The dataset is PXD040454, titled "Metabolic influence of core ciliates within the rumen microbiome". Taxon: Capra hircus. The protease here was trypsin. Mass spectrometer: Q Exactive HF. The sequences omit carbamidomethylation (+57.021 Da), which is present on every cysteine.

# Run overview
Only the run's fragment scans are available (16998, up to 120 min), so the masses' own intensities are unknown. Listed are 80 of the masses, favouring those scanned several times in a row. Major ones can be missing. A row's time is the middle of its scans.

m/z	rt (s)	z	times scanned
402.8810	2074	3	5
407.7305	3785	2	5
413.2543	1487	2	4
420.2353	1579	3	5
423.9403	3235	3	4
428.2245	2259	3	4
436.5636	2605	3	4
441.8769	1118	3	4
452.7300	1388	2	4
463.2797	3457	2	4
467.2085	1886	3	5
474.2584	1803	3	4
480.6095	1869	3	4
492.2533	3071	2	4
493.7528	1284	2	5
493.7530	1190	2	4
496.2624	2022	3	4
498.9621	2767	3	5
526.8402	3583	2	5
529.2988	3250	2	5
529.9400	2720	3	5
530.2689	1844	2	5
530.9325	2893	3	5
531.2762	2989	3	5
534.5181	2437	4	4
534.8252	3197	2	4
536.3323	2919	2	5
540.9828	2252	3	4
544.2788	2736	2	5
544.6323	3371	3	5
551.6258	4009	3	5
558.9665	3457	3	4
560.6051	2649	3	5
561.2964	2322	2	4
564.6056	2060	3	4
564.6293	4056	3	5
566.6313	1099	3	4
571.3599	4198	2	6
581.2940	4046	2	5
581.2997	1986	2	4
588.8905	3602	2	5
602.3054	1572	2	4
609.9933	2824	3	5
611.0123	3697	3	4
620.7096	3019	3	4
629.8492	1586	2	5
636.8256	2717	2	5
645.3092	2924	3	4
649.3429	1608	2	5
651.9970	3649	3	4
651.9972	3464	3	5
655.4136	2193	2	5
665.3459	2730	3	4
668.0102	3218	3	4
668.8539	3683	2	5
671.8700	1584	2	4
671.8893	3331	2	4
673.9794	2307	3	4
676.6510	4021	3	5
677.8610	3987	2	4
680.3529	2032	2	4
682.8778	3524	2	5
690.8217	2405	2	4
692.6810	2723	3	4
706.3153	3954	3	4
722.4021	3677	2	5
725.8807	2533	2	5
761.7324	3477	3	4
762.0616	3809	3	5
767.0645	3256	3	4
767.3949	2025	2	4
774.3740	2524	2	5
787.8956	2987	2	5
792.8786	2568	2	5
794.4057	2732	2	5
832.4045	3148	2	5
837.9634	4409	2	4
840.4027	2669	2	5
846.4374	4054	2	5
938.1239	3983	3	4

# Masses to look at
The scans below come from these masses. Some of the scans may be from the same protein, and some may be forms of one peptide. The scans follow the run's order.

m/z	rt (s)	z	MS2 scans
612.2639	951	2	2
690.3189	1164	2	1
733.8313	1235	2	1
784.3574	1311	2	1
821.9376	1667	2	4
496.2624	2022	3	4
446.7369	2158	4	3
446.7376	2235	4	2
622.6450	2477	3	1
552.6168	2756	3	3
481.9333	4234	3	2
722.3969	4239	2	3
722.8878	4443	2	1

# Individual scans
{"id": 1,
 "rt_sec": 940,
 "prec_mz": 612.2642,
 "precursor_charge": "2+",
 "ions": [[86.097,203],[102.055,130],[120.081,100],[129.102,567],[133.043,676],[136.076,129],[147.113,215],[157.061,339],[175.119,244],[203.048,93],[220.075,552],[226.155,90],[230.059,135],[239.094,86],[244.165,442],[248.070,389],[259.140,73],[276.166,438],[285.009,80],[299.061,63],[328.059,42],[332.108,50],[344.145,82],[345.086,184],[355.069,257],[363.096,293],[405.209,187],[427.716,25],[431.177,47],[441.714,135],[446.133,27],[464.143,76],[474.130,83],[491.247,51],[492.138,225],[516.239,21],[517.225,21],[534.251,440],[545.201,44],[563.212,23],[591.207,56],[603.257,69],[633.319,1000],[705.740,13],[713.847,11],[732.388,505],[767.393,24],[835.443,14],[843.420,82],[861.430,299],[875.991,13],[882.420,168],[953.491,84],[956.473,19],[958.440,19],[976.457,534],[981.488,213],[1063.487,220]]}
Peptide call: CSDEVVEETR
Match confidence: near certain
Source protein: BPI fold containing family A member 2 (BPIFA2, A0A452ELD7)
Peak identities:
| m/z | ion |
|---|---|
| 102.055 | immonium E |
| 133.043 | a1 |
| 175.119 | y1 |
| 220.075 | a2 |
| 230.059 | b2-18 |
| 248.070 | b2 |
| 259.140 | y2-17 |
| 276.166 | y2 |
| 332.108 | internal SDE |
| 344.145 | internal DEV |
| 345.086 | b3-18 |
| 363.096 | b3 |
| 405.209 | y3 |
| 431.177 | internal SDEV |
| 464.143 | a4 |
| 474.130 | b4-18 |
| 492.138 | b4 |
| 516.239 | y4-18 |
| 517.225 | y4-17 |
| 534.251 | y4 |
| 563.212 | a5 |
| 591.207 | b5 |
| 603.257 | precursor-18^2 |
| 633.319 | y5 |
| 732.388 | y6 |
| 843.420 | y7-18 |
| 861.430 | y7 |
| 958.440 | y8-18 |
| 976.457 | y8 |
| 1063.487 | y9 |

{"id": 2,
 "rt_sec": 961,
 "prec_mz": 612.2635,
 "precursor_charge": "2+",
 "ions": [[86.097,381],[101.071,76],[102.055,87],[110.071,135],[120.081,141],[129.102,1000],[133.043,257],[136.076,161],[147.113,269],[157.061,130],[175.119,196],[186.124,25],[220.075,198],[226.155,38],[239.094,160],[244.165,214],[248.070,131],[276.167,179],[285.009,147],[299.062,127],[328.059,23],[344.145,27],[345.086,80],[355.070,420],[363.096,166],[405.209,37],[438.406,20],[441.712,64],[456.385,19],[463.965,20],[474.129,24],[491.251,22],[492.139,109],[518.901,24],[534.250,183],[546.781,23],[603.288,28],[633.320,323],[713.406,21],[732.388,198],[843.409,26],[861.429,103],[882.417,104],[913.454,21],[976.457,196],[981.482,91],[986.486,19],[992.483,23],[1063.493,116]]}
Same precursor as scan 1 and at about the same time. Recurring here: that scan's y2, y3, y4, y5, y6, y7, y8 and y9.
Peptide call: CSDEVVEETR
Match confidence: near certain
Source protein: BPI fold containing family A member 2 (BPIFA2, A0A452ELD7)
Peak identities:
| m/z | ion |
|---|---|
| 102.055 | immonium E |
| 133.043 | a1 |
| 175.119 | y1 |
| 220.075 | a2 |
| 248.070 | b2 |
| 276.167 | y2 |
| 344.145 | internal DEV |
| 345.086 | b3-18 |
| 363.096 | b3 |
| 405.209 | y3 |
| 474.129 | b4-18 |
| 492.139 | b4 |
| 534.250 | y4 |
| 633.320 | y5 |
| 732.388 | y6 |
| 861.429 | y7 |
| 976.457 | y8 |
| 1063.493 | y9 |

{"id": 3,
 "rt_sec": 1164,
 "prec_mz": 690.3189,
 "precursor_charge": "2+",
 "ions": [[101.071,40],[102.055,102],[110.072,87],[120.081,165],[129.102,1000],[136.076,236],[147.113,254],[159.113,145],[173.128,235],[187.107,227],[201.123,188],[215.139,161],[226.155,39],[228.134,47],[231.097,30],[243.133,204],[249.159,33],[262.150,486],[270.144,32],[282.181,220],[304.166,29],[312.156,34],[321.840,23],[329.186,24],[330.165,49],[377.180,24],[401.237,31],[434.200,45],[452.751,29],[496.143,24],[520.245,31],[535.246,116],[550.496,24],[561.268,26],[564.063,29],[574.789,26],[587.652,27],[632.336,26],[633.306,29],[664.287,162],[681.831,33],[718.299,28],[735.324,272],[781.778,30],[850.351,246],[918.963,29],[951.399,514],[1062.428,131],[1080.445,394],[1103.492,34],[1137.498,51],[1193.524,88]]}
Peptide call: VSIETDAETGDSR
Match confidence: near certain
Source protein: BPI fold containing family A member 2 (BPIFA2, A0A452ELD7)
Peak identities:
| m/z | ion |
|---|---|
| 102.055 | immonium E |
| 159.113 | a2 |
| 173.128 | internal SI-28 |
| 187.107 | b2 |
| 201.123 | internal SI |
| 215.139 | internal IE-28 |
| 231.097 | internal ET |
| 243.133 | internal IE |
| 262.150 | y2 |
| 282.181 | b3-18 |
| 312.156 | internal SIE-18 |
| 330.165 | internal SIE |
| 377.180 | y3 |
| 434.200 | y4 |
| 535.246 | y5 |
| 664.287 | y6 |
| 718.299 | y7-17 |
| 735.324 | y7 |
| 850.351 | y8 |
| 951.399 | y9 |
| 1062.428 | y10-18 |
| 1080.445 | y10 |
| 1193.524 | y11 |

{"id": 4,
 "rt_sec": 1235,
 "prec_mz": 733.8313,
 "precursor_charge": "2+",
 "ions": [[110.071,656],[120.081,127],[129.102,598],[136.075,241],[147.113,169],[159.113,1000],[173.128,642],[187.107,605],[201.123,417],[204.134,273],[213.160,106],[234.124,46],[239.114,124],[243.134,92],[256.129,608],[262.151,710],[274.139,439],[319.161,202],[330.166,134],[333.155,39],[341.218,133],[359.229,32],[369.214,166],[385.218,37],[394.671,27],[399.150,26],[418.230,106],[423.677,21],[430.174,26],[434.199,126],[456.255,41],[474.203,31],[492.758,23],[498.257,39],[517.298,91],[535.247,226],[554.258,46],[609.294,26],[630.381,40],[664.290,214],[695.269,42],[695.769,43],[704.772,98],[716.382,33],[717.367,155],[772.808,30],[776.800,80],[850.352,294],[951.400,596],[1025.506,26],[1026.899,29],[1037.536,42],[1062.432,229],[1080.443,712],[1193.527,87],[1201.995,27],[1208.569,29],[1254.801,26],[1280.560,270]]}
Against scan 3, the neutral mass is about 87.02 Da heavier. The peaks in common include scan 3's y2, y4, y5, y6, y8, y9, y10 and y11. Moved by the same mass: scan 3's b2 to 274.139 (b3 here).
Peptide call: SVSIETDAETGDSR
Match confidence: near certain
Source protein: BPI fold containing family A member 2 (BPIFA2, A0A452ELD7)
Peak identities:
| m/z | ion |
|---|---|
| 159.113 | a2 |
| 173.128 | internal SI-28 |
| 187.107 | b2 |
| 201.123 | internal SI |
| 243.134 | internal IE |
| 256.129 | b3-18 |
| 262.151 | y2 |
| 274.139 | b3 |
| 330.166 | internal SIE |
| 369.214 | b4-18 |
| 434.199 | y4 |
| 498.257 | b5-18 |
| 535.247 | y5 |
| 664.290 | y6 |
| 850.352 | y8 |
| 951.400 | y9 |
| 1062.432 | y10-18 |
| 1080.443 | y10 |
| 1193.527 | y11 |
| 1280.560 | y12 |

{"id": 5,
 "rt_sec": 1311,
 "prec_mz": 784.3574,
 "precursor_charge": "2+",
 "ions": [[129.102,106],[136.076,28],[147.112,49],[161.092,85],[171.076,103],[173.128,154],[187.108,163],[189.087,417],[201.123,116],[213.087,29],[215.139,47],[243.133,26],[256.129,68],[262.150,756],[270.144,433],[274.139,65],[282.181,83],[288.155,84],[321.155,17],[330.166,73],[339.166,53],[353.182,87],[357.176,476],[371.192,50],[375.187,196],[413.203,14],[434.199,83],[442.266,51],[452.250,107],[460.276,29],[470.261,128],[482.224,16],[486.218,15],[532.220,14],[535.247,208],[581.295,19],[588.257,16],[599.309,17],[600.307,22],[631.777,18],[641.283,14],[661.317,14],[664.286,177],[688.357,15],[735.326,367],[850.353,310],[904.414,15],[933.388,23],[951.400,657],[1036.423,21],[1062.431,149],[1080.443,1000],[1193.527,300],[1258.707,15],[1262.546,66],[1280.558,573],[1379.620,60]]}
Relative to scan 4, the neutral mass is about 101.05 Da heavier. The peaks in common include that scan's y4, y5, y6, y8, y9, y10, y11 and y12. Shifted by that mass: that scan's b2 to 288.155 (b3 here), b3 to 375.187 (b4 here).
Peptide call: TSVSIETDAETGDSR
Match confidence: near certain
Source protein: BPI fold containing family A member 2 (BPIFA2, A0A452ELD7)
Peak identities:
| m/z | ion |
|---|---|
| 161.092 | a2 |
| 171.076 | b2-18 |
| 173.128 | internal SI-28 |
| 187.108 | internal SV |
| 189.087 | b2 |
| 201.123 | internal SI |
| 215.139 | internal IE-28 |
| 243.133 | internal IE |
| 256.129 | internal SVS-18 |
| 262.150 | y2 |
| 270.144 | b3-18 |
| 274.139 | internal SVS |
| 288.155 | b3 |
| 330.166 | internal SIE |
| 357.176 | b4-18 |
| 375.187 | b4 |
| 434.199 | y4 |
| 470.261 | b5-18 |
| 535.247 | y5 |
| 588.257 | y11-18^2 |
| 631.777 | y12-18^2 |
| 664.286 | y6 |
| 735.326 | y7 |
| 850.353 | y8 |
| 933.388 | y9-18 |
| 951.400 | y9 |
| 1062.431 | y10-18 |
| 1080.443 | y10 |
| 1193.527 | y11 |
| 1262.546 | y12-18 |
| 1280.558 | y12 |
| 1379.620 | y13 |

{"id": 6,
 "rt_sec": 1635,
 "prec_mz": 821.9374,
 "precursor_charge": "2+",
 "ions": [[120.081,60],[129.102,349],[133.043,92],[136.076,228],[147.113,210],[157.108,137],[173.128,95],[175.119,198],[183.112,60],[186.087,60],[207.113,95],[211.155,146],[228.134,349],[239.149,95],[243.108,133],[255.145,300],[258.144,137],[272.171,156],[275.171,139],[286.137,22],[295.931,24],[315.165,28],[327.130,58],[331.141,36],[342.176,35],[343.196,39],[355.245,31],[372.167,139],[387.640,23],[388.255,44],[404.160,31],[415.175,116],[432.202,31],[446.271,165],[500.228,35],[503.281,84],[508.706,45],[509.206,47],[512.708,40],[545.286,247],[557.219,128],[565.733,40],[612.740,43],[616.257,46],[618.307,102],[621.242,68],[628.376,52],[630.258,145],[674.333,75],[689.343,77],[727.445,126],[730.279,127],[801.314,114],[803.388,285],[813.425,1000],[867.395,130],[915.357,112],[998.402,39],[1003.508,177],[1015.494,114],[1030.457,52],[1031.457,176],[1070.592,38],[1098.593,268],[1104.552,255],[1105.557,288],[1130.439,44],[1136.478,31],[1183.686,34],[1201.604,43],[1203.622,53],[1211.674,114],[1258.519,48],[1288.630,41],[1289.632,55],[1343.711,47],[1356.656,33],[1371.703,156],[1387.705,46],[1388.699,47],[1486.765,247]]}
Peptide call: RVVSSVVQNELCPR
Match confidence: near certain
Source protein: BPI fold containing family A member 2 (BPIFA2, A0A452ELD7)
Peak identities:
| m/z | ion |
|---|---|
| 133.043 | immonium C(cam) |
| 157.108 | y1-18 |
| 175.119 | y1 |
| 239.149 | b2-17 |
| 255.145 | y2-17 |
| 272.171 | y2 |
| 342.176 | internal VQN |
| 355.245 | b3 |
| 415.175 | y3-17 |
| 432.202 | y3 |
| 545.286 | y4 |
| 628.376 | b6 |
| 674.333 | y5 |
| 727.445 | b7 |
| 813.425 | precursor-17^2 |
| 1015.494 | y8 |
| 1070.592 | a10 |
| 1098.593 | b10 |
| 1183.686 | a11 |
| 1201.604 | y10 |
| 1211.674 | b11 |
| 1288.630 | y11 |
| 1289.632 | y11 M+1 |
| 1343.711 | a12 |
| 1371.703 | b12 |
| 1387.705 | y12 |
| 1388.699 | y12 M+1 |
| 1486.765 | y13 |

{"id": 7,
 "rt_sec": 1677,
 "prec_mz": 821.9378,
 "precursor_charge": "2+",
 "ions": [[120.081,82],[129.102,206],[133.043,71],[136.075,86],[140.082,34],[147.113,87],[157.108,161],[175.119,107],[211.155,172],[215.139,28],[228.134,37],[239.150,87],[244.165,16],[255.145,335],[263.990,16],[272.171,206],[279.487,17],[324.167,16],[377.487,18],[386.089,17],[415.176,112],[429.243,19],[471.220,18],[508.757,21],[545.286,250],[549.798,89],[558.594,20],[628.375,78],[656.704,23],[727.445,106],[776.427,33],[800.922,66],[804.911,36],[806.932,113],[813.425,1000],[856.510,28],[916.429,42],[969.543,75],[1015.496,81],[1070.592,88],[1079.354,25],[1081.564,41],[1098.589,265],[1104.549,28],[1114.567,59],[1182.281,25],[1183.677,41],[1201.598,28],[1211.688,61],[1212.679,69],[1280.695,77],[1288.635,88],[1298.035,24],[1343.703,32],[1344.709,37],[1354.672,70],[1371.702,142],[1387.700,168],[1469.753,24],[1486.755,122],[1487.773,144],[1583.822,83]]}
The same precursor as scan 6. Recurring here: scan 6's y1, y2, y4, y8, y10, y11, y12 and y13.
Peptide call: RVVSSVVQNELCPR
Match confidence: near certain
Source protein: BPI fold containing family A member 2 (BPIFA2, A0A452ELD7)
Peak identities:
| m/z | ion |
|---|---|
| 133.043 | immonium C(cam) |
| 157.108 | y1-18 |
| 175.119 | y1 |
| 228.134 | internal VQ |
| 239.150 | b2-17 |
| 255.145 | y2-17 |
| 272.171 | y2 |
| 415.176 | y3-17 |
| 471.220 | internal VQNE |
| 545.286 | y4 |
| 549.798 | b10^2 |
| 628.375 | b6 |
| 727.445 | b7 |
| 813.425 | precursor-17^2 |
| 916.429 | y7 |
| 969.543 | b9 |
| 1015.496 | y8 |
| 1070.592 | a10 |
| 1081.564 | b10-17 |
| 1098.589 | b10 |
| 1114.567 | y9 |
| 1201.598 | y10 |
| 1288.635 | y11 |
| 1343.703 | a12 |
| 1344.709 | a12 M+1 |
| 1354.672 | b12-17 |
| 1371.702 | b12 |
| 1387.700 | y12 |
| 1469.753 | y13-17 |
| 1486.755 | y13 |

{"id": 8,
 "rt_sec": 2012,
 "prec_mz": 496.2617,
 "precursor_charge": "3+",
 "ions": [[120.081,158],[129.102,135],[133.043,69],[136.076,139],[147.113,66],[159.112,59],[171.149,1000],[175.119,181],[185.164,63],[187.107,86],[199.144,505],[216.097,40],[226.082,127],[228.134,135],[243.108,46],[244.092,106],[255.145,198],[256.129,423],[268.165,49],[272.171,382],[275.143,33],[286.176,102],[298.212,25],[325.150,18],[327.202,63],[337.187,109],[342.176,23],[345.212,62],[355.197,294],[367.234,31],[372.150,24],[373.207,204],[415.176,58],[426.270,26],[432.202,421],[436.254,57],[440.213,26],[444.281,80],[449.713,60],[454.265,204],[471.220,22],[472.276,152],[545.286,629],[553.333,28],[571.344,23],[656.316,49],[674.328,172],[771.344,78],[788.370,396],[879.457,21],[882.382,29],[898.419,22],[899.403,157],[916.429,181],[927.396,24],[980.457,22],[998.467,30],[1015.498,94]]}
Against scan 6, this peptide measures about 156.10 Da lighter. The peaks in common include scan 6's y1, y2, y3, y4, y5 and y8. Shifted by that mass: that scan's b3 to 199.144 (b2 here), b6 to 472.276 (b5 here), b7 to 571.344 (b6 here).
Peptide call: VVSSVVQNELCPR
Match confidence: near certain
Source protein: BPI fold containing family A member 2 (BPIFA2, A0A452ELD7)
Peak identities:
| m/z | ion |
|---|---|
| 133.043 | immonium C(cam) |
| 159.112 | internal VS-28 |
| 171.149 | a2 |
| 175.119 | y1 |
| 187.107 | internal VS |
| 199.144 | b2 |
| 216.097 | internal NE-28 |
| 226.082 | internal NE-18 |
| 228.134 | internal VQ |
| 243.108 | internal QN |
| 244.092 | internal NE |
| 255.145 | y2-17 |
| 268.165 | b3-18 |
| 272.171 | y2 |
| 286.176 | b3 |
| 327.202 | internal VVQ |
| 342.176 | internal VQN |
| 345.212 | a4 |
| 355.197 | b4-18 |
| 372.150 | internal QNE |
| 373.207 | b4 |
| 415.176 | y3-17 |
| 432.202 | y3 |
| 444.281 | a5 |
| 449.713 | y7-18^2 |
| 454.265 | b5-18 |
| 471.220 | internal VQNE |
| 472.276 | b5 |
| 545.286 | y4 |
| 553.333 | b6-18 |
| 571.344 | b6 |
| 656.316 | y5-18 |
| 674.328 | y5 |
| 771.344 | y6-17 |
| 788.370 | y6 |
| 898.419 | y7-18 |
| 899.403 | y7-17 |
| 916.429 | y7 |
| 998.467 | y8-17 |
| 1015.498 | y8 |

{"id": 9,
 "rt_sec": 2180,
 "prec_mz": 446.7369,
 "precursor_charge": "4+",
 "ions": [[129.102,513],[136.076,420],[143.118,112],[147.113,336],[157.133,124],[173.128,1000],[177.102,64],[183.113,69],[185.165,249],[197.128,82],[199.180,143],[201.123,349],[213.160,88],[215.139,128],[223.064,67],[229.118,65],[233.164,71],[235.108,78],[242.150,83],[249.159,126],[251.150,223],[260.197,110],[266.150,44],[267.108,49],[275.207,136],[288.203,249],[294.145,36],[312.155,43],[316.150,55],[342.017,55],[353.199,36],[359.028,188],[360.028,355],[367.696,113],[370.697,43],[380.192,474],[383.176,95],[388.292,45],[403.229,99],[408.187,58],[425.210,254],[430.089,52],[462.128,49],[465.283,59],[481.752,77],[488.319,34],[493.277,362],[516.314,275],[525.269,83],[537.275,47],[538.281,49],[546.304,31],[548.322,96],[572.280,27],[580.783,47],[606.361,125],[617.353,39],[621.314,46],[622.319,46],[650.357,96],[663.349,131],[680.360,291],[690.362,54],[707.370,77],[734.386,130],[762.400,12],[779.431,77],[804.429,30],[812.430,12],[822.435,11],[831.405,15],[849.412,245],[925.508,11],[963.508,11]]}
Peptide call: IHELLESLDADCIKK
Match confidence: near certain
Source protein: BPI fold containing family A member 2 (BPIFA2, A0A452ELD7)
Peak identities:
| m/z | ion |
|---|---|
| 129.102 | y1-18 |
| 147.113 | y1 |
| 251.150 | b2 |
| 266.150 | y4-17^2 |
| 275.207 | y2 |
| 316.150 | internal SLD |
| 367.696 | y6^2 |
| 380.192 | b3 |
| 388.292 | y3 |
| 425.210 | y7^2 |
| 462.128 | internal DADC |
| 465.283 | a4 |
| 481.752 | y8^2 |
| 493.277 | b4 |
| 525.269 | y9^2 |
| 548.322 | y4 |
| 580.783 | y10-18^2 |
| 606.361 | b5 |
| 663.349 | y5 |
| 734.386 | y6 |
| 804.429 | b7-18 |
| 822.435 | b7 |
| 831.405 | y7-18 |
| 849.412 | y7 |

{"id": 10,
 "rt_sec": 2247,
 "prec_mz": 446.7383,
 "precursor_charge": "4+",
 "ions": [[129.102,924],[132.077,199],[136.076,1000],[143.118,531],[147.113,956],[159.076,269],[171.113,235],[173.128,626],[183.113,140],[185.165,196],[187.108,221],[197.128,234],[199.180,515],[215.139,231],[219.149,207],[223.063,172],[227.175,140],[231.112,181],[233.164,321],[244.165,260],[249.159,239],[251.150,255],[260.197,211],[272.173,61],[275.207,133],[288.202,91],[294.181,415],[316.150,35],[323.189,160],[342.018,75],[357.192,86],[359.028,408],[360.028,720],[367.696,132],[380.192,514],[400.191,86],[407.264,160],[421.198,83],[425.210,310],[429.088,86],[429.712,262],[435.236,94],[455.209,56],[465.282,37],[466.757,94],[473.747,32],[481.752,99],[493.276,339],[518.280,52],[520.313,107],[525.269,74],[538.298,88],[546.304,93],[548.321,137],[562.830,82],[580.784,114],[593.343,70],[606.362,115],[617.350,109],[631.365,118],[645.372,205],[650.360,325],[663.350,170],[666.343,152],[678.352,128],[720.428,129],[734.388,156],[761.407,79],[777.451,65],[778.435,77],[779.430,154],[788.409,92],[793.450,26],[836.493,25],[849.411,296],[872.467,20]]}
Same precursor as scan 9. Shared peaks include scan 9's y4, y5, y6, y6^2, y7, y7^2, y8^2 and y9^2.
Peptide call: IHELLESLDADCIKK
Match confidence: near certain
Source protein: BPI fold containing family A member 2 (BPIFA2, A0A452ELD7)
Peak identities:
| m/z | ion |
|---|---|
| 129.102 | y1-18 |
| 147.113 | y1 |
| 251.150 | b2 |
| 275.207 | y2 |
| 316.150 | internal SLD |
| 367.696 | y6^2 |
| 380.192 | b3 |
| 425.210 | y7^2 |
| 465.282 | a4 |
| 481.752 | y8^2 |
| 493.276 | b4 |
| 525.269 | y9^2 |
| 548.321 | y4 |
| 580.784 | y10-18^2 |
| 606.362 | b5 |
| 663.350 | y5 |
| 734.388 | y6 |
| 849.411 | y7 |

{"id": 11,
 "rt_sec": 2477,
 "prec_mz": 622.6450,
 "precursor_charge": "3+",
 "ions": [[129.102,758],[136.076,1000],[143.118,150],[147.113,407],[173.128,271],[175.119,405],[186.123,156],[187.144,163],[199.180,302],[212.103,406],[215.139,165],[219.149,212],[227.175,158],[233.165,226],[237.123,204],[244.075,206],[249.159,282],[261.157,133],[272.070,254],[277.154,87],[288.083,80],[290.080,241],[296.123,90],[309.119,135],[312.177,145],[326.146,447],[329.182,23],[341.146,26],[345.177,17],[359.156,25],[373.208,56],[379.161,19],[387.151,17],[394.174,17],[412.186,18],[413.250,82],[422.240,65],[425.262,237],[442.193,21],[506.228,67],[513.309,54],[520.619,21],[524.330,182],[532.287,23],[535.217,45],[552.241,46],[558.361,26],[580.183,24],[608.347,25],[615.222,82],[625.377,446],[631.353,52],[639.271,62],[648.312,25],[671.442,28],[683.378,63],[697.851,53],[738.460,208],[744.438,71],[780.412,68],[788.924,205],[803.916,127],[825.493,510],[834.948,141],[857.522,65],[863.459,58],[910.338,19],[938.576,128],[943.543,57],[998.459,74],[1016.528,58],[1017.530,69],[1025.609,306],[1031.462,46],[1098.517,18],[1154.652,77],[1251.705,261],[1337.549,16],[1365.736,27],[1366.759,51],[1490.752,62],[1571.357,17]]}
Peptide call: ECPNNPESISLTVLHR
Match confidence: near certain
Source protein: BPI fold containing family A member 2 (BPIFA2, A0A452ELD7)
Peak identities:
| m/z | ion |
|---|---|
| 175.119 | y1 |
| 272.070 | b2-18 |
| 290.080 | b2 |
| 312.177 | y2 |
| 326.146 | internal PNN |
| 341.146 | internal NPE |
| 413.250 | y7^2 |
| 425.262 | y3 |
| 513.309 | y9^2 |
| 524.330 | y4 |
| 552.241 | internal PNNPE |
| 608.347 | y5-17 |
| 615.222 | b5 |
| 625.377 | y5 |
| 639.271 | internal PNNPES |
| 683.378 | y12^2 |
| 738.460 | y6 |
| 780.412 | y14-17^2 |
| 788.924 | y14^2 |
| 825.493 | y7 |
| 910.338 | b8-18 |
| 938.576 | y8 |
| 1025.609 | y9 |
| 1154.652 | y10 |
| 1251.705 | y11 |
| 1365.736 | y12 |

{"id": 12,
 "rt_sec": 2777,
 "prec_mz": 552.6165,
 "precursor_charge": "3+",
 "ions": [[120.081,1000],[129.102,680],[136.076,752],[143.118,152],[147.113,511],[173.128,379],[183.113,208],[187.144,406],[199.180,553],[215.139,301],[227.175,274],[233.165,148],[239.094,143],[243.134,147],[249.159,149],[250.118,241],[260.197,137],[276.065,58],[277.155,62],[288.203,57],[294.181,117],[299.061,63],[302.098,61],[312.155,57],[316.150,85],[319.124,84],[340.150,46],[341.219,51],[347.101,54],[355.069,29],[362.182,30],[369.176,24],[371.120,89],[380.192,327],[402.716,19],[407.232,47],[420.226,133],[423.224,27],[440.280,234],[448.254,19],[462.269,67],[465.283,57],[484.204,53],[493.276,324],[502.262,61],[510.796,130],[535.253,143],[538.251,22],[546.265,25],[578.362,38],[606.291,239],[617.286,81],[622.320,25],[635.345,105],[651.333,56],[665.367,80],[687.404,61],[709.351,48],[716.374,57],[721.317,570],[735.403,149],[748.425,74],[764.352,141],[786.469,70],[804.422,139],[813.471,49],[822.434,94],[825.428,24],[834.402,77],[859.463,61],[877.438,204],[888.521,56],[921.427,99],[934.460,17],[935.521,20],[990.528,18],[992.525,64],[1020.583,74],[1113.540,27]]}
Against scan 9, this peptide measures about 128.09 Da lighter. The peaks in common include scan 9's b3, b4, b7 and y1. Shifted by that mass: scan 9's y3 to 260.197 (y2 here), y4 to 420.226 (y3 here), y5 to 535.253 (y4 here), y6 to 606.291 (y5 here), y7 to 721.317 (y6 here).
Peptide call: IHELLESLDADCIK
Match confidence: near certain
Source protein: BPI fold containing family A member 2 (BPIFA2, A0A452ELD7)
Peak identities:
| m/z | ion |
|---|---|
| 129.102 | y1-18 |
| 147.113 | y1 |
| 260.197 | y2 |
| 302.098 | internal DAD |
| 316.150 | internal SLD |
| 347.101 | internal ADC |
| 362.182 | b3-18 |
| 380.192 | b3 |
| 402.716 | b7-18^2 |
| 420.226 | y3 |
| 465.283 | a4 |
| 493.276 | b4 |
| 535.253 | y4 |
| 606.291 | y5 |
| 721.317 | y6 |
| 735.403 | b6 |
| 804.422 | b7-18 |
| 822.434 | b7 |
| 834.402 | y7 |
| 921.427 | y8 |
| 935.521 | b8 |

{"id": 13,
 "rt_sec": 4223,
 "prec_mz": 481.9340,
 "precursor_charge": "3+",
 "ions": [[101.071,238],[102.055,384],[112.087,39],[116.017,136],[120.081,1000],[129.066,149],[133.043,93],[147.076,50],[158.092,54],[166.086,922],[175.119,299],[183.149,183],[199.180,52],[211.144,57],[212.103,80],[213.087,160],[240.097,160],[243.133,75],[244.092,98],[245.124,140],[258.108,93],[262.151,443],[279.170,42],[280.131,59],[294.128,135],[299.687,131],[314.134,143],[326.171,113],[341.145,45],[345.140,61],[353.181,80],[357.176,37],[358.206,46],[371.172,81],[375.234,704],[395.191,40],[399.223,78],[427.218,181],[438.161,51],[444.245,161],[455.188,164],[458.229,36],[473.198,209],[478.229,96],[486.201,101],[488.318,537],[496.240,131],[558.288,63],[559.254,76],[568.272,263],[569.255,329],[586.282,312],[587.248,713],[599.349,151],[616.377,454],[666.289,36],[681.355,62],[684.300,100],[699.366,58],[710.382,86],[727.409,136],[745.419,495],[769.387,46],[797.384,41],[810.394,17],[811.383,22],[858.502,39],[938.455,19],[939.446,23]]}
Peptide call: QTENLLEQLISR
Match confidence: near certain
Source protein: BPI fold containing family A member 2 (BPIFA2, A0A452ELD7)
Peak identities:
| m/z | ion |
|---|---|
| 101.071 | a1 |
| 102.055 | immonium E |
| 112.087 | immonium R-17 |
| 158.092 | y1-17 |
| 175.119 | y1 |
| 212.103 | b2-18 |
| 213.087 | b2-17 |
| 240.097 | internal EQ-18 |
| 243.133 | internal LE |
| 244.092 | internal EN |
| 245.124 | y2-17 |
| 258.108 | internal EQ |
| 262.151 | y2 |
| 299.687 | y5-18^2 |
| 341.145 | b3-18 |
| 345.140 | internal TEN |
| 357.176 | internal ENL |
| 358.206 | y3-17 |
| 375.234 | y3 |
| 455.188 | b4-18 |
| 473.198 | b4 |
| 488.318 | y4 |
| 558.288 | a5 |
| 568.272 | b5-18 |
| 569.255 | b5-17 |
| 586.282 | b5 |
| 599.349 | y5-17 |
| 616.377 | y5 |
| 681.355 | b6-18 |
| 699.366 | b6 |
| 727.409 | y6-18 |
| 745.419 | y6 |
| 810.394 | b7-18 |
| 811.383 | b7-17 |
| 858.502 | y7 |
| 938.455 | b8-18 |
| 939.446 | b8-17 |

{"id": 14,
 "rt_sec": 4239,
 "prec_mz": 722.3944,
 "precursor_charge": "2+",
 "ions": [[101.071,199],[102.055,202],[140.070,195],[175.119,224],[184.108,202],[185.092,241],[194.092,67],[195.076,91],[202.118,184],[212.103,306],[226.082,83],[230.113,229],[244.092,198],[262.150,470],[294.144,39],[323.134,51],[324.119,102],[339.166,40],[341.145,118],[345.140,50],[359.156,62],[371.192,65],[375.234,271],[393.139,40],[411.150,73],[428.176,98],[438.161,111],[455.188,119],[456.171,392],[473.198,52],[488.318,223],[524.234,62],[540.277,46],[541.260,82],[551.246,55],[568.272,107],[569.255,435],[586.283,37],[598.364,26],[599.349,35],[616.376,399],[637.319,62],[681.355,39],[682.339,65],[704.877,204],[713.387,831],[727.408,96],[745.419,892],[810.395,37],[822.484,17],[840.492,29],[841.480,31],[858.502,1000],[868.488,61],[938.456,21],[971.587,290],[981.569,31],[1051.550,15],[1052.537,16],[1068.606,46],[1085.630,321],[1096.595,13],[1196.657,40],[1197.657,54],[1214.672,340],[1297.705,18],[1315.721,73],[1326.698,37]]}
Same neutral mass as scan 13, at another charge and at about the same time. Shared peaks include that scan's b5, y1, y2, y3, y4, y5, y6 and y7.
Peptide call: QTENLLEQLISR
Match confidence: near certain
Source protein: BPI fold containing family A member 2 (BPIFA2, A0A452ELD7)
Peak identities:
| m/z | ion |
|---|---|
| 101.071 | a1 |
| 102.055 | immonium E |
| 175.119 | y1 |
| 202.118 | a2 |
| 212.103 | b2-18 |
| 226.082 | internal EN-18 |
| 230.113 | b2 |
| 244.092 | internal EN |
| 262.150 | y2 |
| 341.145 | b3-18 |
| 345.140 | internal TEN |
| 359.156 | b3 |
| 371.192 | internal LEQ |
| 375.234 | y3 |
| 455.188 | b4-18 |
| 456.171 | b4-17 |
| 473.198 | b4 |
| 488.318 | y4 |
| 568.272 | b5-18 |
| 569.255 | b5-17 |
| 586.283 | b5 |
| 598.364 | y5-18 |
| 599.349 | y5-17 |
| 616.376 | y5 |
| 681.355 | b6-18 |
| 682.339 | b6-17 |
| 713.387 | precursor-18^2 |
| 727.408 | y6-18 |
| 745.419 | y6 |
| 810.395 | b7-18 |
| 840.492 | y7-18 |
| 841.480 | y7-17 |
| 858.502 | y7 |
| 938.456 | b8-18 |
| 971.587 | y8 |
| 1068.606 | y9-17 |
| 1085.630 | y9 |
| 1196.657 | y10-18 |
| 1197.657 | y10-18 M+1 |
| 1214.672 | y10 |
| 1297.705 | y11-18 |
| 1315.721 | y11 |

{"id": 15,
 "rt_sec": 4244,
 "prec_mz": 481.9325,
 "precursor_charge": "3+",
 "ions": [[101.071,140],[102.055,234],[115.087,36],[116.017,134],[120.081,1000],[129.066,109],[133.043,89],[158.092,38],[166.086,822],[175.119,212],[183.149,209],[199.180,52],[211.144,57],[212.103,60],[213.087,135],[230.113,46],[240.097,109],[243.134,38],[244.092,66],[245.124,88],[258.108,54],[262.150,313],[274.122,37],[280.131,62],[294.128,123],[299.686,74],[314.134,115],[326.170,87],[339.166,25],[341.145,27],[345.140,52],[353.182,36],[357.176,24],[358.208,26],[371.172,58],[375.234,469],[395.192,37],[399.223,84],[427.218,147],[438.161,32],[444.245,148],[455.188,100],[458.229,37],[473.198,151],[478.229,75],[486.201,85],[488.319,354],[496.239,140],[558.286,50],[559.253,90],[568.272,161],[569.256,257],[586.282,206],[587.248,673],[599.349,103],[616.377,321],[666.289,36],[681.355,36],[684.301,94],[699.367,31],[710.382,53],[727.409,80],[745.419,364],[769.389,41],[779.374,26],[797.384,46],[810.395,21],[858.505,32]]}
The same neutral mass as scan 14, at another charge and at about the same time. The peaks in common include that scan's b5, y1, y2, y3, y4, y5, y6 and y7.
Peptide call: QTENLLEQLISR
Match confidence: near certain
Source protein: BPI fold containing family A member 2 (BPIFA2, A0A452ELD7)
Peak identities:
| m/z | ion |
|---|---|
| 101.071 | a1 |
| 102.055 | immonium E |
| 158.092 | y1-17 |
| 175.119 | y1 |
| 212.103 | b2-18 |
| 213.087 | b2-17 |
| 230.113 | b2 |
| 240.097 | internal EQ-18 |
| 243.134 | internal LE |
| 244.092 | internal EN |
| 245.124 | y2-17 |
| 258.108 | internal EQ |
| 262.150 | y2 |
| 299.686 | y5-18^2 |
| 339.166 | internal ENL-18 |
| 341.145 | b3-18 |
| 345.140 | internal TEN |
| 357.176 | internal ENL |
| 358.208 | y3-17 |
| 375.234 | y3 |
| 455.188 | b4-18 |
| 473.198 | b4 |
| 488.319 | y4 |
| 558.286 | a5 |
| 568.272 | b5-18 |
| 569.256 | b5-17 |
| 586.282 | b5 |
| 599.349 | y5-17 |
| 616.377 | y5 |
| 681.355 | b6-18 |
| 699.367 | b6 |
| 727.409 | y6-18 |
| 745.419 | y6 |
| 810.395 | b7-18 |
| 858.505 | y7 |

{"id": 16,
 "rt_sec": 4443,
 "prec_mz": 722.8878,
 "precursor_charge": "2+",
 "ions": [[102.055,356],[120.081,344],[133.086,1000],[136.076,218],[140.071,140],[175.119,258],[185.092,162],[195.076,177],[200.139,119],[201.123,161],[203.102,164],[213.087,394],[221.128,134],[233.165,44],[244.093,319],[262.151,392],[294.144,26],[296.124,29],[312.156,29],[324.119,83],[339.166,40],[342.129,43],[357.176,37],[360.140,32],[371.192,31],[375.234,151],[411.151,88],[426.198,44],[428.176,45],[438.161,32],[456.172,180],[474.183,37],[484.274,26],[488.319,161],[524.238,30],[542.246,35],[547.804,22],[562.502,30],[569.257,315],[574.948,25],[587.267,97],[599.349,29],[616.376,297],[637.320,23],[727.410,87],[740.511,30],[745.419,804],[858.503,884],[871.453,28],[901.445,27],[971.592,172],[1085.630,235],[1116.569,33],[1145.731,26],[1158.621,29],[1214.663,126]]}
Relative to scan 13, the neutral mass is about 0.98 Da heavier. The peaks in common include that scan's y1, y2, y3, y4, y5, y6 and y7. Shifted by that mass: that scan's b4 to 474.183, b5 to 587.267.
Peptide call: Q[+0.9840]TENLLEQLISR
Match confidence: near certain
Source protein: BPI fold containing family A member 2 (BPIFA2, A0A452ELD7)
Peak identities:
| m/z | ion |
|---|---|
| 102.055 | a1 |
| 175.119 | y1 |
| 201.123 | internal IS |
| 203.102 | a2 |
| 213.087 | b2-18 |
| 244.093 | internal EN |
| 262.151 | y2 |
| 339.166 | internal ENL-18 |
| 342.129 | b3-18 |
| 357.176 | internal ENL |
| 360.140 | b3 |
| 371.192 | internal LEQ |
| 375.234 | y3 |
| 456.172 | b4-18 |
| 474.183 | b4 |
| 484.274 | internal LLEQ |
| 488.319 | y4 |
| 569.257 | b5-18 |
| 587.267 | b5 |
| 599.349 | y5-17 |
| 616.376 | y5 |
| 727.410 | y6-18 |
| 745.419 | y6 |
| 858.503 | y7 |
| 971.592 | y8 |
| 1085.630 | y9 |
| 1214.663 | y10 |

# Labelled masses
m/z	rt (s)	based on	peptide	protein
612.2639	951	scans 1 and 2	CSDEVVEETR	BPIFA2
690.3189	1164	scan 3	VSIETDAETGDSR	BPIFA2
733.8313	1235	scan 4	SVSIETDAETGDSR	BPIFA2
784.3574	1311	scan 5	TSVSIETDAETGDSR	BPIFA2
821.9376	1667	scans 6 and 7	RVVSSVVQNELCPR	BPIFA2
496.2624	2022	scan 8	VVSSVVQNELCPR	BPIFA2
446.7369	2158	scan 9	IHELLESLDADCIKK	BPIFA2
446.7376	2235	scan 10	IHELLESLDADCIKK	BPIFA2
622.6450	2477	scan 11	ECPNNPESISLTVLHR	BPIFA2
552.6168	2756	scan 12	IHELLESLDADCIK	BPIFA2
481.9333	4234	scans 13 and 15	QTENLLEQLISR	BPIFA2
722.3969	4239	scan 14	QTENLLEQLISR	BPIFA2
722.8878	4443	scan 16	Q[+0.9840]TENLLEQLISR	BPIFA2

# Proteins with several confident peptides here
- Scans 1, 2, 3, 4, 5, 6, 7, 8, 9, 10, 11, 12, 13, 14, 15 and 16: 10 peptides of BPI fold containing family A member 2 (BPIFA2, A0A452ELD7). These scans cover residues 63-84, 146-160, 165-180 and 198-226 of its 259 residues.